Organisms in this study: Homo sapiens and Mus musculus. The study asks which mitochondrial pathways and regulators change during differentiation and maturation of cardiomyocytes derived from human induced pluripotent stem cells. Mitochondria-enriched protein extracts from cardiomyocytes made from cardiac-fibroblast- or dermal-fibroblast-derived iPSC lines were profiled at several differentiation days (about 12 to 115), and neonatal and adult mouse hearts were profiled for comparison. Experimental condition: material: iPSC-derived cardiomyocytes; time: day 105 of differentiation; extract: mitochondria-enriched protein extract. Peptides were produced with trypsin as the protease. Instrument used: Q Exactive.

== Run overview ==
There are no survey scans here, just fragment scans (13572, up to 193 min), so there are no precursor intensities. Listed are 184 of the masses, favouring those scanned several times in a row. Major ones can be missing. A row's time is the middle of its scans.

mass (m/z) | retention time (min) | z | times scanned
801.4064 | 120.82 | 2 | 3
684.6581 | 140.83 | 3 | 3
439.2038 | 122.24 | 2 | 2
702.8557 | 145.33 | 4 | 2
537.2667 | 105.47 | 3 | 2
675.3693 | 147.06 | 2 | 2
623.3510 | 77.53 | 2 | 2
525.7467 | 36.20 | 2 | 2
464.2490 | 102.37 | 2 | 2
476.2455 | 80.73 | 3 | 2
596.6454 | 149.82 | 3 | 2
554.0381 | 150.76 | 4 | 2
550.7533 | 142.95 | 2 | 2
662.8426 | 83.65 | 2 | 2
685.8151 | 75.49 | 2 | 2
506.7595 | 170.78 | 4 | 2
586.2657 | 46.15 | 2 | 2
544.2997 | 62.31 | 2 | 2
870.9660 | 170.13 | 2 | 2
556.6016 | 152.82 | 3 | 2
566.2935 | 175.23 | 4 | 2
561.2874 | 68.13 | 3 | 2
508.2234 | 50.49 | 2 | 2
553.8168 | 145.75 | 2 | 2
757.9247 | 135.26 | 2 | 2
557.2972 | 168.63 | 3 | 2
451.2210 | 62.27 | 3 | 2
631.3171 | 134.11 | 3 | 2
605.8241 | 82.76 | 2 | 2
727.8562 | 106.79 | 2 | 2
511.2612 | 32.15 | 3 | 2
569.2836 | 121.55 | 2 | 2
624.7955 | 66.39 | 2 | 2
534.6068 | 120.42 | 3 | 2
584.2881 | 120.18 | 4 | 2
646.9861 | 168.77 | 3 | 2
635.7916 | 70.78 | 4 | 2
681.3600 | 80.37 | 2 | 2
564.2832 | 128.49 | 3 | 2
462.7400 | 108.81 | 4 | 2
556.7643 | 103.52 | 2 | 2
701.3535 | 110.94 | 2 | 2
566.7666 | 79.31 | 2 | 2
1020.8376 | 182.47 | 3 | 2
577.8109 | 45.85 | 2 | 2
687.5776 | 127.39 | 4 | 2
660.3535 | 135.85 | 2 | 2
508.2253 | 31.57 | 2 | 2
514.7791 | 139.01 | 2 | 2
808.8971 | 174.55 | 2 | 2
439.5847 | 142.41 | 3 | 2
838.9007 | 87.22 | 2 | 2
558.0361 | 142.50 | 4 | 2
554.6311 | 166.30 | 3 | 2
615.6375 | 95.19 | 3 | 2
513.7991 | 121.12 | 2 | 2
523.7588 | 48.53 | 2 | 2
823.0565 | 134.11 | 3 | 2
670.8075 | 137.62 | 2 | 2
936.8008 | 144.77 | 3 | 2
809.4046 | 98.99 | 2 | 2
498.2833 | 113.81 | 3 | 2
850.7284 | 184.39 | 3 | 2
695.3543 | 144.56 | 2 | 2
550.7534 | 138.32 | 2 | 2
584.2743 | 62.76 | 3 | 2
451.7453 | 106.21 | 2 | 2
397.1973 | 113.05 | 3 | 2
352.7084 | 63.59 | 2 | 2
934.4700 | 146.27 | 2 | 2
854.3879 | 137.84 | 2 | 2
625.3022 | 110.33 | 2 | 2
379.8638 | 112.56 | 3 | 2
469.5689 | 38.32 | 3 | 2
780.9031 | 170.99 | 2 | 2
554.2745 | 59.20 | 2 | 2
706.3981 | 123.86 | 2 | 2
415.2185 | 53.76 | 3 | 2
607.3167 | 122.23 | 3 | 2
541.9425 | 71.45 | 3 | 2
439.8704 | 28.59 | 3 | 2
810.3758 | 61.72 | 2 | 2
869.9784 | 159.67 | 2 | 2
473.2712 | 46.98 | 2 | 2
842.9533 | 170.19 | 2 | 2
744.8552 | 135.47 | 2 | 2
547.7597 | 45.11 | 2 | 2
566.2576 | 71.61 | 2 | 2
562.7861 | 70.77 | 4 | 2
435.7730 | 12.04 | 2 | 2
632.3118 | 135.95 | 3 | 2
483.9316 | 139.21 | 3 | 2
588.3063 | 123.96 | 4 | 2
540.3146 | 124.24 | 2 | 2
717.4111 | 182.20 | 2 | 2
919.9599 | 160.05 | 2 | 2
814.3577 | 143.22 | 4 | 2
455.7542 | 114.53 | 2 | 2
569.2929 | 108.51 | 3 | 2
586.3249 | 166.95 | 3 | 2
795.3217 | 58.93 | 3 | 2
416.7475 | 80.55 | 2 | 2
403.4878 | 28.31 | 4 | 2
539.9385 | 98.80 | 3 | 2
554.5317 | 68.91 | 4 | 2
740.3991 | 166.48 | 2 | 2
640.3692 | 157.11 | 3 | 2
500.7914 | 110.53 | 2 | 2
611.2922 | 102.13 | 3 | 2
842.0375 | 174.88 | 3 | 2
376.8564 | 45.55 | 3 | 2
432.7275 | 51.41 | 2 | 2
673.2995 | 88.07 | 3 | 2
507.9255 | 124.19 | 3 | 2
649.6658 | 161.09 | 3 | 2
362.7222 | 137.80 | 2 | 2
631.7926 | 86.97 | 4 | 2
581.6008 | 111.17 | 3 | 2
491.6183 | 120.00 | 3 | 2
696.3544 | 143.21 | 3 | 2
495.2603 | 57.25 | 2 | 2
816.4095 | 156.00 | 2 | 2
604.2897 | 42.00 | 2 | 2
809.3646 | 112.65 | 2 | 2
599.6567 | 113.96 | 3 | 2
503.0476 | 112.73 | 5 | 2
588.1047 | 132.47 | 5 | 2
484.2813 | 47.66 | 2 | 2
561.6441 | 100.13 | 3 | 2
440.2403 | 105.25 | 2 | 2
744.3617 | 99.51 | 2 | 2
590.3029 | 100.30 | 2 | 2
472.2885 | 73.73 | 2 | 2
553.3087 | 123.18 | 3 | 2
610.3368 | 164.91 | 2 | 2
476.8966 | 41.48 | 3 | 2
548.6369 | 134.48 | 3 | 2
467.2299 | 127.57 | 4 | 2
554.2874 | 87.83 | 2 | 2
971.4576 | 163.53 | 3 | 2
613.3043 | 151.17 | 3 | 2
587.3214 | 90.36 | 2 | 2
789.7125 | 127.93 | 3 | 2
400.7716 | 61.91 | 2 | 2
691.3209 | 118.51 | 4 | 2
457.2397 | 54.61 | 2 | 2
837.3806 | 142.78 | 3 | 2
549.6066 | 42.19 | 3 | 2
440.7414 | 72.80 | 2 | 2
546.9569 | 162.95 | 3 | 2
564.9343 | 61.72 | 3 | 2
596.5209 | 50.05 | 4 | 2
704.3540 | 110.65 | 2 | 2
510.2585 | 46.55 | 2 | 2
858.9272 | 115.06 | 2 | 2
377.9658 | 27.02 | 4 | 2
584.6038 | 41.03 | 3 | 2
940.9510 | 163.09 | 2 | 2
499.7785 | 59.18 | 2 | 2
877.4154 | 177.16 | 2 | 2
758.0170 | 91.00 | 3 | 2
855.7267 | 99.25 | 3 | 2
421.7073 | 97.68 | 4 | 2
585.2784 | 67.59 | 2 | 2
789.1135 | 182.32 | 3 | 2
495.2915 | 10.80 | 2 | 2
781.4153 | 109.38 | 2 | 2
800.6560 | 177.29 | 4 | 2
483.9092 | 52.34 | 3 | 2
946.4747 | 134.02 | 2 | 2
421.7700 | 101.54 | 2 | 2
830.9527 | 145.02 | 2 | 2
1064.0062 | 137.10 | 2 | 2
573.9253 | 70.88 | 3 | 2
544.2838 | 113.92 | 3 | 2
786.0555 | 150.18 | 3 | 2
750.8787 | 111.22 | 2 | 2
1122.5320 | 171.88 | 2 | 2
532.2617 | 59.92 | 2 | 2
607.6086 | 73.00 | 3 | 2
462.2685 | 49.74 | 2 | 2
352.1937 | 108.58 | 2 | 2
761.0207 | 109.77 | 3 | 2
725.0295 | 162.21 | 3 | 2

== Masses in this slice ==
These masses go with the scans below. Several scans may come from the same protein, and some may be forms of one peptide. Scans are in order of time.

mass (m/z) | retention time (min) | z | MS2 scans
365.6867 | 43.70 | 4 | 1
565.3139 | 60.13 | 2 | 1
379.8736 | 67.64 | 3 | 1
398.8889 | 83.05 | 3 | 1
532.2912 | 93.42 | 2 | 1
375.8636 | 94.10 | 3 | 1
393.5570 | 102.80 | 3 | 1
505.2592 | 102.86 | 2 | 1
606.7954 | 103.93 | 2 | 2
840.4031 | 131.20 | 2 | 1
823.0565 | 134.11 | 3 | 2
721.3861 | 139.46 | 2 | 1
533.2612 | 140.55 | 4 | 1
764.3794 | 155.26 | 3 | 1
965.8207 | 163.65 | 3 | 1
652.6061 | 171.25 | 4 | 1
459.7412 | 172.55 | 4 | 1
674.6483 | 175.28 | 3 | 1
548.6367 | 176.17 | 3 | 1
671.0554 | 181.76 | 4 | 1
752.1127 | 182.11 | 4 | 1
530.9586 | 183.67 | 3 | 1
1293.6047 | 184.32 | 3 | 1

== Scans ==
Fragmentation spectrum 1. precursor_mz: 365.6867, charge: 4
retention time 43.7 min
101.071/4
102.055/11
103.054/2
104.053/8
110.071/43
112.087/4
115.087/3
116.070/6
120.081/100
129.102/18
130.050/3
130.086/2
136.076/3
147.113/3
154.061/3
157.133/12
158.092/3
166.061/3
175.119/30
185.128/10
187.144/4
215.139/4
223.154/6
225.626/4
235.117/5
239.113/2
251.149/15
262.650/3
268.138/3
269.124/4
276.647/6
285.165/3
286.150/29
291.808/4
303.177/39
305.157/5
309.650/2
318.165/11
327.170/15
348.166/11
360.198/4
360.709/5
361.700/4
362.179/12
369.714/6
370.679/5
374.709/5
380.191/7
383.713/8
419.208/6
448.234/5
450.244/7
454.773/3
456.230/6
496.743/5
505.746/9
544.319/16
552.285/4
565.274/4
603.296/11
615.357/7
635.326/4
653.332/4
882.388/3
Top hit: KGQTHTLEDFQR
Certainty: near certain
Alternatives: n/a
From: 3-hydroxyacyl-CoA dehydrogenase type-2 (HSD17B10, Q99714)
Identified fragments: y1 = 175.119; y2 = 303.177; y3 = 450.244; y3²⁺ = 225.626; y4 = 565.274; b5 = 552.285; b5²⁺ = 276.647; b6 = 653.332; b6²⁺ = 327.170; b7²⁺ = 383.713; b8²⁺ = 448.234; b9²⁺ = 505.746; y1-NH3 = 158.092; y2-H2O = 285.165; y2-NH3 = 286.150; b5-NH3²⁺ = 268.138; b6-H2O = 635.326; b6-H2O²⁺ = 318.165; b7-H2O²⁺ = 374.709; b9-H2O²⁺ = 496.743; int. TL-CO = 187.144; int. TL = 215.139; int. TH = 239.113; imm(Q) = 101.071; imm(E) = 102.055; imm(H) = 110.071; imm(R-NH3) = 112.087; imm(F) = 120.081

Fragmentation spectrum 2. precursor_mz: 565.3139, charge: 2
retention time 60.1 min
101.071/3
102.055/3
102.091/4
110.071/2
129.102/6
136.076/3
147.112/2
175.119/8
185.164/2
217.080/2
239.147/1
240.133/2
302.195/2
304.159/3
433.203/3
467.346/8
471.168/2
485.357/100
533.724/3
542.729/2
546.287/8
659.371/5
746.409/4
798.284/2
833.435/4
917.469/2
Top hit: QKDVLLEER
Certainty: near certain
Alternatives: n/a
From: Cyclin-dependent kinase 13 (CDK13, Q14004)
Identified fragments: y1 = 175.119; y2 = 304.159; y3 = 433.203; y4 = 546.287; y5 = 659.371; b2-H2O = 239.147; b2-NH3 = 240.133; a1 = 101.071; imm(E) = 102.055

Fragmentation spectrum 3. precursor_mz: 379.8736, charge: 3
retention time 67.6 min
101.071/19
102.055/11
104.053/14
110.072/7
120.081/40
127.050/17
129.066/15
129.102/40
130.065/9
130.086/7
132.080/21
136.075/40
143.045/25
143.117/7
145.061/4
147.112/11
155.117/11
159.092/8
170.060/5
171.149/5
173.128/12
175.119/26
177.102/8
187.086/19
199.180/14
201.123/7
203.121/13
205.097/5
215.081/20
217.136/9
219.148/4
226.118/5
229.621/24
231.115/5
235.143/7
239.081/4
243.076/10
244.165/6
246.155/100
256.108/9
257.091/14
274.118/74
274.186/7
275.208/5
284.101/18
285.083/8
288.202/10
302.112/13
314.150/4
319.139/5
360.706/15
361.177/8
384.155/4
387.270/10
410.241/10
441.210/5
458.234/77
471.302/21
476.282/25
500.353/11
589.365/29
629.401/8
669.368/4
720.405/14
Top hit: NGFVMLSNKK
Certainty: near certain
Alternatives: n/a
From: Vitamin K-dependent protein S (PROS1, P07225)
Identified fragments: y1 = 147.112; y2 = 275.208; y4 = 476.282; y5 = 589.365; y6 = 720.405; y6²⁺ = 360.706; y7²⁺ = 410.241; b3 = 319.139; y1-H2O = 129.102; y1-NH3 = 130.086; b3-NH3 = 302.112; imm(M) = 104.053; imm(F) = 120.081

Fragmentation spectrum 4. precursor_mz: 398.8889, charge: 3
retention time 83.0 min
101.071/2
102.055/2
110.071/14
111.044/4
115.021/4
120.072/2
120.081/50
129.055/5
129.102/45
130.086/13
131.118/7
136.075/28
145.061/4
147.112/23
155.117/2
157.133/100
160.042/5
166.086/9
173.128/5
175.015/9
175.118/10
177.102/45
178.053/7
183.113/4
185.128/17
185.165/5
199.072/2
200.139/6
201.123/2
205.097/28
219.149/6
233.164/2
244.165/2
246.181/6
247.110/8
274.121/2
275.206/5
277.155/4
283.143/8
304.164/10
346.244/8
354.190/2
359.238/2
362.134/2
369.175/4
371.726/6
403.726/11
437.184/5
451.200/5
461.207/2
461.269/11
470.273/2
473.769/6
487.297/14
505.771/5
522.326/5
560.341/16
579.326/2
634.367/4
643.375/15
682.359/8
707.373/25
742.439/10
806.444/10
Top hit: AIGFVM(ox)VDAKK
Certainty: near certain
Alternatives: n/a
From: Calsequestrin-2 (CASQ2, O14958)
Identified fragments: y1 = 147.112; y2 = 275.206; y3 = 346.244; y4 = 461.269; y5 = 560.341; y6 = 707.373; y6²⁺ = 354.190; y7 = 806.444; y7²⁺ = 403.726; y9²⁺ = 505.771; b2 = 185.128; y1-H2O = 129.102; y1-NH3 = 130.086; y6-CH4SO = 643.375; y7-CH4SO = 742.439; y7-CH4SO²⁺ = 371.726; y9-CH4SO²⁺ = 473.769; b5-H2O = 470.273; a2 = 157.133; int. GF-CO = 177.102; int. AK = 200.139; int. GF = 205.097; int. VM(ox) = 247.110; int. GFV = 304.164; int. M(ox)VD = 362.134; int. GFVM(ox) = 451.200; int. VM(ox)VD = 461.207; imm(F) = 120.081

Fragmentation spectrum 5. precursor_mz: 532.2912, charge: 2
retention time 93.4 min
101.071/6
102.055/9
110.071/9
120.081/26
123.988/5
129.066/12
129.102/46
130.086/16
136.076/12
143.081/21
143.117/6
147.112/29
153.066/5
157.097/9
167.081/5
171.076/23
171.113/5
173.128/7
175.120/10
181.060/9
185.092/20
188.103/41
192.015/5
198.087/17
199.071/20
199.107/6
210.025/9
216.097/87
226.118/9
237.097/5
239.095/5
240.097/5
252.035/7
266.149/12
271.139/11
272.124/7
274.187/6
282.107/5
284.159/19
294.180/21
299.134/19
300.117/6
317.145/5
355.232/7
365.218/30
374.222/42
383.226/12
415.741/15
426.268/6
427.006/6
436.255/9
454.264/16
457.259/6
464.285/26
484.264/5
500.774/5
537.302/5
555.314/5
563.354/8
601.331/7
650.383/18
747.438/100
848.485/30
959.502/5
Top hit: QSTLASSNKK
Certainty: very likely
Alternatives: n/a
From: Zinc finger protein 280D (ZNF280D, Q6N043)
Identified fragments: y1 = 147.112; y7 = 747.438; y7²⁺ = 374.222; y8 = 848.485; b2 = 216.097; b3 = 317.145; y1-H2O = 129.102; y1-NH3 = 130.086; y7-H2O²⁺ = 365.218; y8-H2O²⁺ = 415.741; b2-H2O = 198.087; b2-NH3 = 199.071; b3-H2O = 299.134; b3-NH3 = 300.117; a1 = 101.071; a2 = 188.103

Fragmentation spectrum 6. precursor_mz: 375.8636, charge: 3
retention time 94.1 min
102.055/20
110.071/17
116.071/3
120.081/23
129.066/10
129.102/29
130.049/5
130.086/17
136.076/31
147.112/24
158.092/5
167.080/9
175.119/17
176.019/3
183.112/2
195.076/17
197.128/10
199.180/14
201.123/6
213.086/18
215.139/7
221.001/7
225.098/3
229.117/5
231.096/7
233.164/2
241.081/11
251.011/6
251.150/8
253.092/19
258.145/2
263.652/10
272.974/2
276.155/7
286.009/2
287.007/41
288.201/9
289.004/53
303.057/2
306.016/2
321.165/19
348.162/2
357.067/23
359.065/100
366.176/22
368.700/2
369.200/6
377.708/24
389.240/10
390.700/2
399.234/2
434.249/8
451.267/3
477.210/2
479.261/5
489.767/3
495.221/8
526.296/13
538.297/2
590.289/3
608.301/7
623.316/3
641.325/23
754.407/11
Top hit: EELLDHLEK
Certainty: near certain
Alternatives: n/a
From: Tropomodulin-1 (TMOD1, P28289)
Identified fragments: y1 = 147.112; y2 = 276.155; y3 = 389.240; y4 = 526.296; y4²⁺ = 263.652; y5 = 641.325; y5²⁺ = 321.165; y6 = 754.407; y6²⁺ = 377.708; y7²⁺ = 434.249; y1-H2O = 129.102; y1-NH3 = 130.086; y2-H2O = 258.145; y5-H2O = 623.316; y6-H2O²⁺ = 368.700; y8-H2O²⁺ = 489.767; b2-H2O = 241.081; a1 = 102.055; a2 = 231.096; int. LDH = 366.176; int. LLDH = 479.261; int. DHLE = 495.221; imm(H) = 110.071

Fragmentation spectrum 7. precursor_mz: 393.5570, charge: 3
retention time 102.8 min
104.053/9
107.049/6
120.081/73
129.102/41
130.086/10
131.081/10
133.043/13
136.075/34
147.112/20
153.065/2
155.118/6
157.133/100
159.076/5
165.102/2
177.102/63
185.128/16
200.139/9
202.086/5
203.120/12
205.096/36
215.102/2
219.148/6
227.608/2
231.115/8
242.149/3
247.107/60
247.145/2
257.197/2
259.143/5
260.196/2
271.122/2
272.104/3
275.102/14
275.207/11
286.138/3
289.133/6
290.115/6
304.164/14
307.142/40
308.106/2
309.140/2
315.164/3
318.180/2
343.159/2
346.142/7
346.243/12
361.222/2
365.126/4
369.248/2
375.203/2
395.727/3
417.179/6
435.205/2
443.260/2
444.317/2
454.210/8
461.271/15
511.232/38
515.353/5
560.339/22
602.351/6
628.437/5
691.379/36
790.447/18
Compared with scan 4, this peptide measures about 16.00 Da lighter. Recurring here: scan 4's b2, y1, y2, y3, y4 and y5. Shifted by that mass, divided by the ion's charge: that scan's y6 to 691.379, y7 to 790.447, y7²⁺ to 395.727.
Top hit: AIGFVMVDAKK
Certainty: near certain
Alternatives: n/a
From: Calsequestrin-2 (CASQ2, O14958)
Identified fragments: y1 = 147.112; y2 = 275.207; y3 = 346.243; y4 = 461.271; y5 = 560.339; y6 = 691.379; y7 = 790.447; y7²⁺ = 395.727; b2 = 185.128; b3 = 242.149; y1-H2O = 129.102; y1-NH3 = 130.086; y2-H2O = 257.197; y4-H2O = 443.260; a2 = 157.133; int. GF-CO = 177.102; int. AK = 200.139; int. VM-CO = 203.120; int. GF = 205.096; int. VD = 215.102; int. FV-CO = 219.148; int. VM = 231.115; int. FV = 247.145; int. VDA = 286.138; int. GFV = 304.164; int. DAK = 315.164; int. IGF = 318.180; int. MVD = 346.142; int. MVDA = 417.179; int. GFVM = 435.205; imm(M) = 104.053; imm(F) = 120.081

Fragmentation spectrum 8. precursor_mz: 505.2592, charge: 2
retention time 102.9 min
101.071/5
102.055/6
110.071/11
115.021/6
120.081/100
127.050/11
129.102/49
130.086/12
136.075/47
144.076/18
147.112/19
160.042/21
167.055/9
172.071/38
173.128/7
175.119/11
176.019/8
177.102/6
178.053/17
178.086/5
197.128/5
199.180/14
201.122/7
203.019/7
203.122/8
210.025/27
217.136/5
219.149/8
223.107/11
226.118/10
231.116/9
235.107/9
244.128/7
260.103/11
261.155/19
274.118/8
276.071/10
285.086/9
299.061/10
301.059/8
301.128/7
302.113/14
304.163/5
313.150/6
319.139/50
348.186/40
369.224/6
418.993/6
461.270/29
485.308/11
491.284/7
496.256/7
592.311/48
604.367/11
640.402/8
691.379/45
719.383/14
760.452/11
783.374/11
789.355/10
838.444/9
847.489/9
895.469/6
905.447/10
Against scan 3, this peptide measures about 128.10 Da lighter. Shared peaks include scan 3's b3 and y1. Moved by the same mass: scan 3's y4 to 348.186 (y3 here), y5 to 461.270 (y4 here), y6 to 592.311 (y5 here).
Top hit: NGFVMLSNK
Certainty: near certain
Alternatives: n/a
From: Vitamin K-dependent protein S (PROS1, P07225)
Identified fragments: y1 = 147.112; y2 = 261.155; y3 = 348.186; y4 = 461.270; y5 = 592.311; y6 = 691.379; y7 = 838.444; y8 = 895.469; b2 = 172.071; b3 = 319.139; y1-H2O = 129.102; y1-NH3 = 130.086; y2-NH3 = 244.128; b3-H2O = 301.128; b3-NH3 = 302.113; a2 = 144.076; precursor-H2O²⁺ = 496.256; int. LS-CO = 173.128; int. LS = 201.122; int. VM-CO = 203.122; int. VM = 231.116; int. GFV = 304.163; imm(F) = 120.081

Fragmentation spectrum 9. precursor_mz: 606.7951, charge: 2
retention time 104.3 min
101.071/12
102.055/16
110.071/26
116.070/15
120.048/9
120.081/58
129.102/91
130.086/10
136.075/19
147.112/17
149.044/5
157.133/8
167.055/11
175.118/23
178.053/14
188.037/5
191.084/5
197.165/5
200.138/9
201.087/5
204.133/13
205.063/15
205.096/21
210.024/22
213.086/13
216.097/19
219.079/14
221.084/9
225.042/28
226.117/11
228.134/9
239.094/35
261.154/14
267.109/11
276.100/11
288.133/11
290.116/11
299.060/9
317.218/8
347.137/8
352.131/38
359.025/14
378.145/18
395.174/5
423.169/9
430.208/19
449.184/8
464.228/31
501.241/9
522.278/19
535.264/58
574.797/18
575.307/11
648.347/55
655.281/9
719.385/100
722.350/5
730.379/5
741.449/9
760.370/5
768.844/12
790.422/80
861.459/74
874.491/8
Top hit: FGM(ox)AAALAGTMR
Certainty: near certain
Alternatives: n/a
From: Very long-chain specific acyl-CoA dehydrogenase, mitochondrial (ACADVL, P49748)
Identified fragments: y1 = 175.118; y4 = 464.228; y5 = 535.264; y6 = 648.347; y7 = 719.385; y8 = 790.422; y9 = 861.459; b2 = 205.096; b3 = 352.131; b4 = 423.169; b3-CH4SO = 288.133; b5-CH4SO = 430.208; b6-CH4SO = 501.241; a4 = 395.174; precursor-CH4SO²⁺ = 574.797; int. M(ox)A-CO = 191.084; int. GM(ox) = 205.063; int. M(ox)A = 219.079; int. GM(ox)A = 276.100; int. M(ox)AA = 290.116; int. GM(ox)AA = 347.137; imm(F) = 120.081

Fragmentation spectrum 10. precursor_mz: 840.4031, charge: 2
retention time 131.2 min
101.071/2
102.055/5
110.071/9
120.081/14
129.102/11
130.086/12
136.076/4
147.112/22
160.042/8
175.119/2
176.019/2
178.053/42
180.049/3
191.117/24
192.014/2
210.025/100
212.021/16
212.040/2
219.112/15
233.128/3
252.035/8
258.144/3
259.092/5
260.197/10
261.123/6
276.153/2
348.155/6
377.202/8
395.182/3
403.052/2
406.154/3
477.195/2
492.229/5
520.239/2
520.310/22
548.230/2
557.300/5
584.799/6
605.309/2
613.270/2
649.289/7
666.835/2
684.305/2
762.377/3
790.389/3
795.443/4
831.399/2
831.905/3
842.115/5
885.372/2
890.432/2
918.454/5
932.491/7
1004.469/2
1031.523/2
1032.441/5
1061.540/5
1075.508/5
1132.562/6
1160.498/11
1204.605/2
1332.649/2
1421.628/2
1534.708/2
Top hit: AFEEAAEHFQPYIK
Certainty: near certain
Alternatives: n/a
From: Calsequestrin-2 (CASQ2, O14958)
Identified fragments: y1 = 147.112; y2 = 260.197; y4 = 520.310; y6 = 795.443; y7 = 932.491; y8 = 1061.540; y9 = 1132.562; y11 = 1332.649; y11²⁺ = 666.835; b2 = 219.112; b3 = 348.155; b4 = 477.195; b5 = 548.230; b8 = 885.372; b9 = 1032.441; b10 = 1160.498; y1-H2O = 129.102; y1-NH3 = 130.086; a2 = 191.117; a5 = 520.239; precursor-H2O²⁺ = 831.399; imm(Q) = 101.071; imm(E) = 102.055; imm(H) = 110.071; imm(F) = 120.081; imm(Y) = 136.076; precursor-H2O²⁺ M+1 = 831.905

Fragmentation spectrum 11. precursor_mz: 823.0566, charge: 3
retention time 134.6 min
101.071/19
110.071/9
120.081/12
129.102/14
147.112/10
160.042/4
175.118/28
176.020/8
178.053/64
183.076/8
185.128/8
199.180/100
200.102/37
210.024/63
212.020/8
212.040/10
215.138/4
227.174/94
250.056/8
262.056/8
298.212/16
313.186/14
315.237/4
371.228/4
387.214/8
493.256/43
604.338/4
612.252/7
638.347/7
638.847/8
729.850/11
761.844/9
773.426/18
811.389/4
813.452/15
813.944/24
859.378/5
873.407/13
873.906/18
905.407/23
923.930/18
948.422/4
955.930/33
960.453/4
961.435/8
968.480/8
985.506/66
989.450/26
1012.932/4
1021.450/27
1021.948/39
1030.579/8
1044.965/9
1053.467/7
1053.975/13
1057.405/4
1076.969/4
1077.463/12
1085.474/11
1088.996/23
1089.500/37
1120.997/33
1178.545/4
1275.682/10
Top hit: ILAQMTGTEYMQDPDEEALRR
Certainty: toss-up
Alternatives: n/a
From: LIM domain-binding protein 3 (Ldb3, Q9JKS4, Mus musculus), if the peptide is right
Identified fragments: y1 = 175.118; y6 = 773.426; y6²⁺ = 387.214; y8 = 985.506; y8²⁺ = 493.256; y12²⁺ = 761.844; y15²⁺ = 905.407; y16²⁺ = 955.930; y17²⁺ = 1021.450; y18²⁺ = 1085.474; y19²⁺ = 1120.997; b2 = 227.174; b3 = 298.212; y8-NH3 = 968.480; y17-NH3²⁺ = 1012.932; y18-NH3²⁺ = 1076.969; a2 = 199.180; int. LA = 185.128; int. AQ = 200.102; int. LAQ = 313.186; imm(Q) = 101.071; y17²⁺ M+1 = 1021.948

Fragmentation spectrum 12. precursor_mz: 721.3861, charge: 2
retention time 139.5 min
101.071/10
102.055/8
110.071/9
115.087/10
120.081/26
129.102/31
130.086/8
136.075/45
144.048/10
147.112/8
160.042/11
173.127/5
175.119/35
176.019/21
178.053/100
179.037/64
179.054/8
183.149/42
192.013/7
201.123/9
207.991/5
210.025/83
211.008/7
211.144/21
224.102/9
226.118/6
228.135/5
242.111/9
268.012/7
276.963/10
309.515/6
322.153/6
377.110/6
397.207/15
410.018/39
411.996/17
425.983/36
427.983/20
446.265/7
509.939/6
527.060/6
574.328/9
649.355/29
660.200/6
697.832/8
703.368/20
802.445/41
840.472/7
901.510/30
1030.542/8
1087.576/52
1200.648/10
Top hit: GSPLGEVVEQGITR
Certainty: toss-up
Alternatives: GSPLGEVVEQGLTR (toss-up)
Leucine and isoleucine cannot be told apart here.
From: Small ribosomal subunit protein mS29 (DAP3, P51398)
Identified fragments, taking the likeliest candidate: y1 = 175.119; y4 = 446.265; y5 = 574.328; y6 = 703.368; y7 = 802.445; y8 = 901.510; y9 = 1030.542; y10 = 1087.576; y11 = 1200.648; y12²⁺ = 649.355; b3 = 242.111; b3-H2O = 224.102; int. PLGE = 397.207; imm(Q) = 101.071; imm(E) = 102.055

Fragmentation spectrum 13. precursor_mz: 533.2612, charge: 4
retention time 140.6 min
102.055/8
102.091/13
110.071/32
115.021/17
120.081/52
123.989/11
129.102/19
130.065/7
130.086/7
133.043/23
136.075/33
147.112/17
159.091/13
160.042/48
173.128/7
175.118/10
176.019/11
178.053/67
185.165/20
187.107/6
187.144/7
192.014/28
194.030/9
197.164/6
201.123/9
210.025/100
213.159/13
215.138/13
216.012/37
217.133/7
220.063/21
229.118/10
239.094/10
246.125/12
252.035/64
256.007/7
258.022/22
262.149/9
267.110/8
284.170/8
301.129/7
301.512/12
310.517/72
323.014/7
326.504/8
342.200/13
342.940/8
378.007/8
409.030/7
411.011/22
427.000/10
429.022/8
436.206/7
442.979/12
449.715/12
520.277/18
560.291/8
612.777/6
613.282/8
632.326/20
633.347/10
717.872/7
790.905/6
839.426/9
Top hit: KYDLLC(cam)LYYHEPVSSDK
Certainty: very likely
Alternatives: n/a
From: Calsequestrin-2 (CASQ2, O14958)
Identified fragments: y1 = 147.112; y4 = 436.206; y6 = 632.326; y8²⁺ = 449.715; y10²⁺ = 612.777; b4 = 520.277; y1-H2O = 129.102; y1-NH3 = 130.086; imm(E) = 102.055; imm(H) = 110.071; imm(C(cam)) = 133.043; imm(Y) = 136.075; y10²⁺ M+1 = 613.282

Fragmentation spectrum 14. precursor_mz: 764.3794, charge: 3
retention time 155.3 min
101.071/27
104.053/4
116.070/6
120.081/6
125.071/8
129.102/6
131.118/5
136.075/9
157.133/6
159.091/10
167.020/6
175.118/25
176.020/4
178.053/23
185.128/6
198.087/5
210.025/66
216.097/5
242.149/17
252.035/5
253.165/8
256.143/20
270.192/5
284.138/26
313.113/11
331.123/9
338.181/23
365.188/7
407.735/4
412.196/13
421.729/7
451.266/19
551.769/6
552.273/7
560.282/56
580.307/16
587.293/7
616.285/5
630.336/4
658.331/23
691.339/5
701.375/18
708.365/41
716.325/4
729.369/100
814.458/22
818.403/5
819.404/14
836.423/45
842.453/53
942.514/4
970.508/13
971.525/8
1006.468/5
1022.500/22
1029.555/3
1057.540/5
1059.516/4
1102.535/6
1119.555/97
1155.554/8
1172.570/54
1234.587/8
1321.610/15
Top hit: IREGMAALQSDPWQQELYR
Certainty: near certain
Alternatives: n/a
From: Very long-chain specific acyl-CoA dehydrogenase, mitochondrial (ACADVL, P49748)
Identified fragments: y1 = 175.118; y2 = 338.181; y3 = 451.266; y4 = 580.307; y5 = 708.365; y6 = 836.423; y7 = 1022.500; y8 = 1119.555; y8²⁺ = 560.282; y9 = 1234.587; y10 = 1321.610; b2 = 270.192; b5 = 587.293; b6 = 658.331; b7 = 729.369; b7²⁺ = 365.188; b8 = 842.453; b8²⁺ = 421.729; b9 = 970.508; b10 = 1057.540; b11 = 1172.570; y5-NH3 = 691.339; y6-NH3 = 819.404; y8-NH3 = 1102.535; y8-NH3²⁺ = 551.769; b2-NH3 = 253.165; a6 = 630.336; a7 = 701.375; a8 = 814.458; a9 = 942.514; int. AL-CO = 157.133; int. AL = 185.128; int. QS-H2O = 198.087; int. QS = 216.097; int. LQ = 242.149; int. PW-CO = 256.143; int. PW = 284.138; int. QSD-H2O = 313.113; int. QSD = 331.123; int. PWQ = 412.196; imm(Q) = 101.071; imm(M) = 104.053; imm(Y) = 136.075; imm(W) = 159.091; y8-NH3²⁺ M+1 = 552.273

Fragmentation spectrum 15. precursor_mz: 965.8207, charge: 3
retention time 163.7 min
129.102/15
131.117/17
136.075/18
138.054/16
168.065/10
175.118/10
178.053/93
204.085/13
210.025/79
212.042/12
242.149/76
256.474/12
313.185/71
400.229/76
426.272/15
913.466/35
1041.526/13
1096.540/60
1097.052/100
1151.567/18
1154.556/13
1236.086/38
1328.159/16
Top hit: LQALYDPINPDRETLDQPSLTDPQR
Certainty: very likely
Alternatives: n/a
From: Transmembrane protein 143 (TMEM143, Q96AN5)
Identified fragments: y1 = 175.118; y3 = 400.229; y8 = 913.466; y9 = 1041.526; y19²⁺ = 1096.540; b2 = 242.149; b3 = 313.185; b4 = 426.272; imm(Y) = 136.075

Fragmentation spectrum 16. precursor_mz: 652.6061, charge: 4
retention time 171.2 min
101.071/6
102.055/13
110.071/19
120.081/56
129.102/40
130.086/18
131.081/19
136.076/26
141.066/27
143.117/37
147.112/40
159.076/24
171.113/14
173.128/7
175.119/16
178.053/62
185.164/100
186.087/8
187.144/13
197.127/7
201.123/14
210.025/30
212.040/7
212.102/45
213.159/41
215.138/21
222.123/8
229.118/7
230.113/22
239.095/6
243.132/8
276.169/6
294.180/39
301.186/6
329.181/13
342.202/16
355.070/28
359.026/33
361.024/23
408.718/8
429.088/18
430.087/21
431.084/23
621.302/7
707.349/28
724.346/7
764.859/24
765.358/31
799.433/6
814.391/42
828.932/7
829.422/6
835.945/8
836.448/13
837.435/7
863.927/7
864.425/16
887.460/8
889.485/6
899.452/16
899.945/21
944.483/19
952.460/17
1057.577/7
Top hit: LVEIVGM(ox)HDLGVGITLGAHQSIGFK
Certainty: very likely
Alternatives: n/a
From: Very long-chain specific acyl-CoA dehydrogenase, mitochondrial (ACADVL, P49748)
Identified fragments: y1 = 147.112; y2 = 294.180; y7²⁺ = 408.718; y8 = 887.460; y9 = 944.483; y10 = 1057.577; b2 = 213.159; b3 = 342.202; y1-H2O = 129.102; y1-NH3 = 130.086; y2-H2O = 276.169; a2 = 185.164; int. QSI = 329.181; imm(Q) = 101.071; imm(E) = 102.055; imm(H) = 110.071; imm(F) = 120.081

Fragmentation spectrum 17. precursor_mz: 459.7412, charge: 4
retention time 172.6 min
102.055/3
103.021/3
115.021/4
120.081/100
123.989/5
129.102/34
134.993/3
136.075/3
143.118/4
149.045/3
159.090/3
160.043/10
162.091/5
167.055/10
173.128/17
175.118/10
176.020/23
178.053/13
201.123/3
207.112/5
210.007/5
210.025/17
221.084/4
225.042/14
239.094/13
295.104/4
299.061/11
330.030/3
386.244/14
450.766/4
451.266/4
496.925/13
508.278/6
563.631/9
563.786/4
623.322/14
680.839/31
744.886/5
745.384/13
Top hit: FSLKDTEDEVRDIIR
Certainty: near certain
Alternatives: n/a
From: Ryanodine receptor 2 (RYR2, Q92736)
Identified fragments: y1 = 175.118; y6²⁺ = 386.244; y7²⁺ = 450.766; y8²⁺ = 508.278; y10²⁺ = 623.322; y11²⁺ = 680.839; y12²⁺ = 744.886; y12³⁺ = 496.925; y14³⁺ = 563.631; a2 = 207.112; int. SL-CO = 173.128; int. SL = 201.123; imm(E) = 102.055; imm(F) = 120.081; y7²⁺ M+1 = 451.266

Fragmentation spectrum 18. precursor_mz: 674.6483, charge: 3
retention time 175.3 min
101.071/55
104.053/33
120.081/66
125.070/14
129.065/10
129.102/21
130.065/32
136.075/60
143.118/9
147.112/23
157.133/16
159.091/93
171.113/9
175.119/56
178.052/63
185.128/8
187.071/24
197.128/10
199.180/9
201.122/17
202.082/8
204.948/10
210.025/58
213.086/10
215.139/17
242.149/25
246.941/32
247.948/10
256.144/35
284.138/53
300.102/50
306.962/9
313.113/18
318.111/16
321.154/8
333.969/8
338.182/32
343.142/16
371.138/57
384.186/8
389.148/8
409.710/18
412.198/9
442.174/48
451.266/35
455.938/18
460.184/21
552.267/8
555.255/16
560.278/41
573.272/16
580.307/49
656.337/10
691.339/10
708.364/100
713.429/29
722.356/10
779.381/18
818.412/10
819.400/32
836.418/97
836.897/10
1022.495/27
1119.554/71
Relative to scan 14, the neutral mass is about 269.19 Da lighter. Recurring here: scan 14's y2, y3, y4, y5, y6, y7, y8 and y8²⁺. Shifted by that mass: scan 14's b6 to 389.148 (b4 here), b7 to 460.184 (b5 here), b8 to 573.272 (b6 here).
Top hit: EGMAALQSDPWQQELYR
Certainty: near certain
Alternatives: n/a
From: Very long-chain specific acyl-CoA dehydrogenase, mitochondrial (ACADVL, P49748)
Identified fragments: y1 = 175.119; y2 = 338.182; y3 = 451.266; y4 = 580.307; y5 = 708.364; y6 = 836.418; y7 = 1022.495; y8 = 1119.554; y8²⁺ = 560.278; b2 = 187.071; b3 = 318.111; b4 = 389.148; b5 = 460.184; b6 = 573.272; y2-NH3 = 321.154; y5-NH3 = 691.339; y6-H2O = 818.412; y6-NH3 = 819.400; y6-H2O²⁺ = 409.710; b3-H2O = 300.102; b4-H2O = 371.138; b5-H2O = 442.174; b6-H2O = 555.255; int. AL-CO = 157.133; int. AL = 185.128; int. DP = 213.086; int. LQ = 242.149; int. PW-CO = 256.144; int. PW = 284.138; int. PWQ = 412.198; imm(Q) = 101.071; imm(M) = 104.053; imm(Y) = 136.075; imm(W) = 159.091

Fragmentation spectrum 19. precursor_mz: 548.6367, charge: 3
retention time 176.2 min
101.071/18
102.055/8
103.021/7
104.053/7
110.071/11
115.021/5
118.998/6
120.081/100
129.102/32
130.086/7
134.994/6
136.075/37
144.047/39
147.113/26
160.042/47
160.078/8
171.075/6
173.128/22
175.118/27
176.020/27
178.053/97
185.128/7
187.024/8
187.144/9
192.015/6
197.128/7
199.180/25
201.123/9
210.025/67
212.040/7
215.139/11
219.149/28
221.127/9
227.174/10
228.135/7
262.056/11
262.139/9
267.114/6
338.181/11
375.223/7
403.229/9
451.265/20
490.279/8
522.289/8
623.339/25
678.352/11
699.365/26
Top hit: SLHLIQESLTFIDK
Certainty: near certain
Alternatives: n/a
From: Dystrophin (DMD, P11532)
Identified fragments: y1 = 147.113; y2 = 262.139; y3 = 375.223; y4 = 522.289; y5 = 623.339; b2 = 201.123; b3 = 338.181; b4 = 451.265; y1-H2O = 129.102; y1-NH3 = 130.086; y7-H2O²⁺ = 403.229; a2 = 173.128; imm(Q) = 101.071; imm(E) = 102.055; imm(H) = 110.071; imm(F) = 120.081

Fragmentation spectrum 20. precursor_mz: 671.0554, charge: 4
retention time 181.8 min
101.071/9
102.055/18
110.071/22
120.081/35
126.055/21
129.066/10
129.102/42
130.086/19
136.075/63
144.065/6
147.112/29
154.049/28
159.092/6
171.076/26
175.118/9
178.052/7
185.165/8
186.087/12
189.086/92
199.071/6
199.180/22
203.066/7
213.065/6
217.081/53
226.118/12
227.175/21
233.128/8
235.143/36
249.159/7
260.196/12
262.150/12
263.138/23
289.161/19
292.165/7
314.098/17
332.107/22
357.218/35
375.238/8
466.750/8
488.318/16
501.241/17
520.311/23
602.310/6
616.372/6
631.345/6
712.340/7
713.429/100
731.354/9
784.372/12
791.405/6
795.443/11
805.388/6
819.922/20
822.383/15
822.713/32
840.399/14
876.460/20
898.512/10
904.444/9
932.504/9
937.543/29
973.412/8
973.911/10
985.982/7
Against scan 10, this peptide measures about 1001.40 Da heavier. Recurring here: that scan's y1, y2, y4, y6 and y7.
Top hit: SEDSEYYKAFEEAAEHFQPYIK
Certainty: near certain
Alternatives: n/a
From: Calsequestrin-2 (CASQ2, O14958)
Identified fragments: y1 = 147.112; y2 = 260.196; y4 = 520.311; y6 = 795.443; y7 = 932.504; y7²⁺ = 466.750; y10²⁺ = 602.310; y12²⁺ = 731.354; y14²⁺ = 840.399; y15²⁺ = 904.444; y16²⁺ = 985.982; y20³⁺ = 822.383; b2 = 217.081; b3 = 332.107; y1-H2O = 129.102; y1-NH3 = 130.086; y5-NH3 = 631.345; b2-H2O = 199.071; b3-H2O = 314.098; a2 = 189.086; int. DS = 203.066; int. QP = 226.118; int. YK = 292.165; imm(Q) = 101.071; imm(E) = 102.055; imm(H) = 110.071; imm(F) = 120.081; imm(Y) = 136.075; y20³⁺ M+1 = 822.713

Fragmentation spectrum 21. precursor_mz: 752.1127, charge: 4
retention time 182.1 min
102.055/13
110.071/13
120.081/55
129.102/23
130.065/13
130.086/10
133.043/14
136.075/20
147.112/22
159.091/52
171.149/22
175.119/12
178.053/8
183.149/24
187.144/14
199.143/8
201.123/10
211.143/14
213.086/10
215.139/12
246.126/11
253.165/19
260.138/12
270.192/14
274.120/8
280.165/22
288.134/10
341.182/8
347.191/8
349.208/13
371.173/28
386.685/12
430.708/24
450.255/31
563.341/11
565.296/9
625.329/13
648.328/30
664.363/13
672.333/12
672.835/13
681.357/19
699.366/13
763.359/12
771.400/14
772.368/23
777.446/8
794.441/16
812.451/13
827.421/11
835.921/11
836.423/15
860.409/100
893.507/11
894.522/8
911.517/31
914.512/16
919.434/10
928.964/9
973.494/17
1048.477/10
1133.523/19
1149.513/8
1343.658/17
Top hit: LRPEEM(ox)FETWEDDLNGIHIVAFAEK
Certainty: near certain
Alternatives: n/a
From: Calsequestrin-2 (CASQ2, O14958)
Identified fragments: y1 = 147.112; y3 = 347.191; y5 = 565.296; y6 = 664.363; y7 = 777.446; y8 = 914.512; y14²⁺ = 771.400; y15²⁺ = 835.921; y16²⁺ = 928.964; b2 = 270.192; b5 = 625.329; b6 = 772.368; b6²⁺ = 386.685; b7 = 919.434; b8 = 1048.477; b9 = 1149.513; y1-H2O = 129.102; y1-NH3 = 130.086; b2-NH3 = 253.165; b3-H2O²⁺ = 175.119; imm(E) = 102.055; imm(H) = 110.071; imm(F) = 120.081; imm(W) = 159.091; y15²⁺ M+1 = 836.423

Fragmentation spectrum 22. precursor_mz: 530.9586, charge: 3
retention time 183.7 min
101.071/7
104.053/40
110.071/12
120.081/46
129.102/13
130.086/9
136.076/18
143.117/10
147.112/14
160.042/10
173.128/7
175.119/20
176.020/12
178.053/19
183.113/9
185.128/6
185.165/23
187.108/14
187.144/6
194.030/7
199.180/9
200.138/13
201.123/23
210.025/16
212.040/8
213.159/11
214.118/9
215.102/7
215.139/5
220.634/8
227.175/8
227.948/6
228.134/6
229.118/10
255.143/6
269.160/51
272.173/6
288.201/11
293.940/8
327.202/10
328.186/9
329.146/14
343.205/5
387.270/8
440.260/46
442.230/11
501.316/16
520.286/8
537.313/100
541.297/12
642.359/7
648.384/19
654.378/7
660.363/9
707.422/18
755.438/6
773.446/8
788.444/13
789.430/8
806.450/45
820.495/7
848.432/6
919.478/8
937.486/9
Top hit: VLDVNLMGTFNVIR
Certainty: near certain
Alternatives: n/a
From: 3-hydroxyacyl-CoA dehydrogenase type-2 (HSD17B10, Q99714)
Identified fragments: y1 = 175.119; y2 = 288.201; y3 = 387.270; y4 = 501.316; y5 = 648.384; y7 = 806.450; y8 = 937.486; b2 = 213.159; b3 = 328.186; b5 = 541.297; b6 = 654.378; y7-H2O = 788.444; y7-NH3 = 789.430; y8-H2O = 919.478; a2 = 185.165; int. VNL = 327.202; int. DVN = 329.146; int. LDVN = 442.230; imm(M) = 104.053; imm(F) = 120.081

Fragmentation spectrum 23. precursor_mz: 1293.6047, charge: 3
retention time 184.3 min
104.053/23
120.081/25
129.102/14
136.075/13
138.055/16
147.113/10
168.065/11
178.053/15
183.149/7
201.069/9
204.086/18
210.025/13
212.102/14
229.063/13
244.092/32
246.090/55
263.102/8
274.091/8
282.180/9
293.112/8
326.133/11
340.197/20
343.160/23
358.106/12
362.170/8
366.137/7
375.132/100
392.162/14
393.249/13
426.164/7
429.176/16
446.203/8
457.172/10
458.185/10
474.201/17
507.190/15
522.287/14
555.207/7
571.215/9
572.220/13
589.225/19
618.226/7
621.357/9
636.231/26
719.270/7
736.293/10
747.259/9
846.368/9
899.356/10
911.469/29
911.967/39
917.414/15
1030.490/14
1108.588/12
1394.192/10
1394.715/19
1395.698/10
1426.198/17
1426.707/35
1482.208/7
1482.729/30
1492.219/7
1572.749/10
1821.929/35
Top hit: MNEVDFYEPFM(ox)DEPIAIPNKPYTEEELVEFVK
Certainty: very likely
Alternatives: n/a
From: Calsequestrin-2 (CASQ2, O14958)
Identified fragments: y1 = 147.113; y3 = 393.249; y4 = 522.287; y5 = 621.357; y12 = 1482.729; y15 = 1821.929; y15²⁺ = 911.469; y19²⁺ = 1108.588; y24²⁺ = 1426.198; b2 = 246.090; b3 = 375.132; b4 = 474.201; b5 = 589.225; b6 = 736.293; b7 = 899.356; y1-H2O = 129.102; y25-NH3²⁺ = 1482.208; b2-NH3 = 229.063; b3-NH3 = 358.106; b4-NH3 = 457.172; b5-H2O = 571.215; b6-NH3 = 719.270; a4 = 446.203; int. PN = 212.102; int. NE = 244.092; int. DF = 263.102; int. PIA = 282.180; int. YE = 293.112; int. PNK = 340.197; int. NEV = 343.160; int. VDF = 362.170; int. PFM(ox) = 392.162; int. DFY = 426.164; int. NEVD = 458.185; int. PFM(ox)D = 507.190; int. DFYE = 555.207; int. PFM(ox)DE = 636.231; imm(M) = 104.053; imm(F) = 120.081; imm(Y) = 136.075; y15²⁺ M+1 = 911.967; y24²⁺ M+1 = 1426.707

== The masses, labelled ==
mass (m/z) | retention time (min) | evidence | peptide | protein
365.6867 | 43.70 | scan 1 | KGQTHTLEDFQR | HSD17B10
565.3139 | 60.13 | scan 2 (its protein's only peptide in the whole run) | QKDVLLEER | CDK13 (rests on one peptide)
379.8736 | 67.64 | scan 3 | NGFVMLSNKK | PROS1
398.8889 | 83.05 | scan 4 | AIGFVM(ox)VDAKK | CASQ2
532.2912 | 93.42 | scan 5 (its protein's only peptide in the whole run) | QSTLASSNKK | ZNF280D (rests on one peptide)
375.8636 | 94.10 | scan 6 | EELLDHLEK | TMOD1
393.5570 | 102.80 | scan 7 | AIGFVMVDAKK | CASQ2
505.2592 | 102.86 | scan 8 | NGFVMLSNK | PROS1
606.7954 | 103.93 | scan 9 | FGM(ox)AAALAGTMR | ACADVL
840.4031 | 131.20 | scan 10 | AFEEAAEHFQPYIK | CASQ2
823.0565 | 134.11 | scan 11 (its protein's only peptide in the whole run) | ILAQMTGTEYMQDPDEEALRR (only a guess) | Ldb3, if the peptide is right (rests on one peptide)
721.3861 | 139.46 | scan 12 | GSPLGEVVEQGITR (I or L uncertain) | DAP3
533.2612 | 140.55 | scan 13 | KYDLLC(cam)LYYHEPVSSDK | CASQ2
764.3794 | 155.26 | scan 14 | IREGMAALQSDPWQQELYR | ACADVL
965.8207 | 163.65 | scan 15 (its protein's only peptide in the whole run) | LQALYDPINPDRETLDQPSLTDPQR | TMEM143 (rests on one peptide)
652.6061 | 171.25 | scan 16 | LVEIVGM(ox)HDLGVGITLGAHQSIGFK | ACADVL
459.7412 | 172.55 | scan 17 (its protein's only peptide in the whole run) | FSLKDTEDEVRDIIR | RYR2 (rests on one peptide)
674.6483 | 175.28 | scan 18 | EGMAALQSDPWQQELYR | ACADVL
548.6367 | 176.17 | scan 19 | SLHLIQESLTFIDK | DMD
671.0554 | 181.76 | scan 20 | SEDSEYYKAFEEAAEHFQPYIK | CASQ2
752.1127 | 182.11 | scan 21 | LRPEEM(ox)FETWEDDLNGIHIVAFAEK | CASQ2
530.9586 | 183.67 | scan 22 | VLDVNLMGTFNVIR | HSD17B10
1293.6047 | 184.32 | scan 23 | MNEVDFYEPFM(ox)DEPIAIPNKPYTEEELVEFVK | CASQ2

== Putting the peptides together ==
- Scans 1 and 22: 2 peptides of 3-hydroxyacyl-CoA dehydrogenase type-2 (HSD17B10, Q99714). These scans cover residues 105-130 of its 261 residues.
- Scans 3 and 8: 2 peptides of Vitamin K-dependent protein S (PROS1, P07225). These scans cover residues 188-197 of its 676 residues.
- Scans 4, 7, 10, 13, 20, 21 and 23: 6 peptides of Calsequestrin-2 (CASQ2, O14958). These scans cover residues 48-64, 88-98, 173-194, 211-242 and 252-276 of its 399 residues.
- Scans 9, 14, 16 and 18: 4 peptides of Very long-chain specific acyl-CoA dehydrogenase, mitochondrial (ACADVL, P49748). These scans cover residues 163-187, 342-353 and 614-632 of its 655 residues.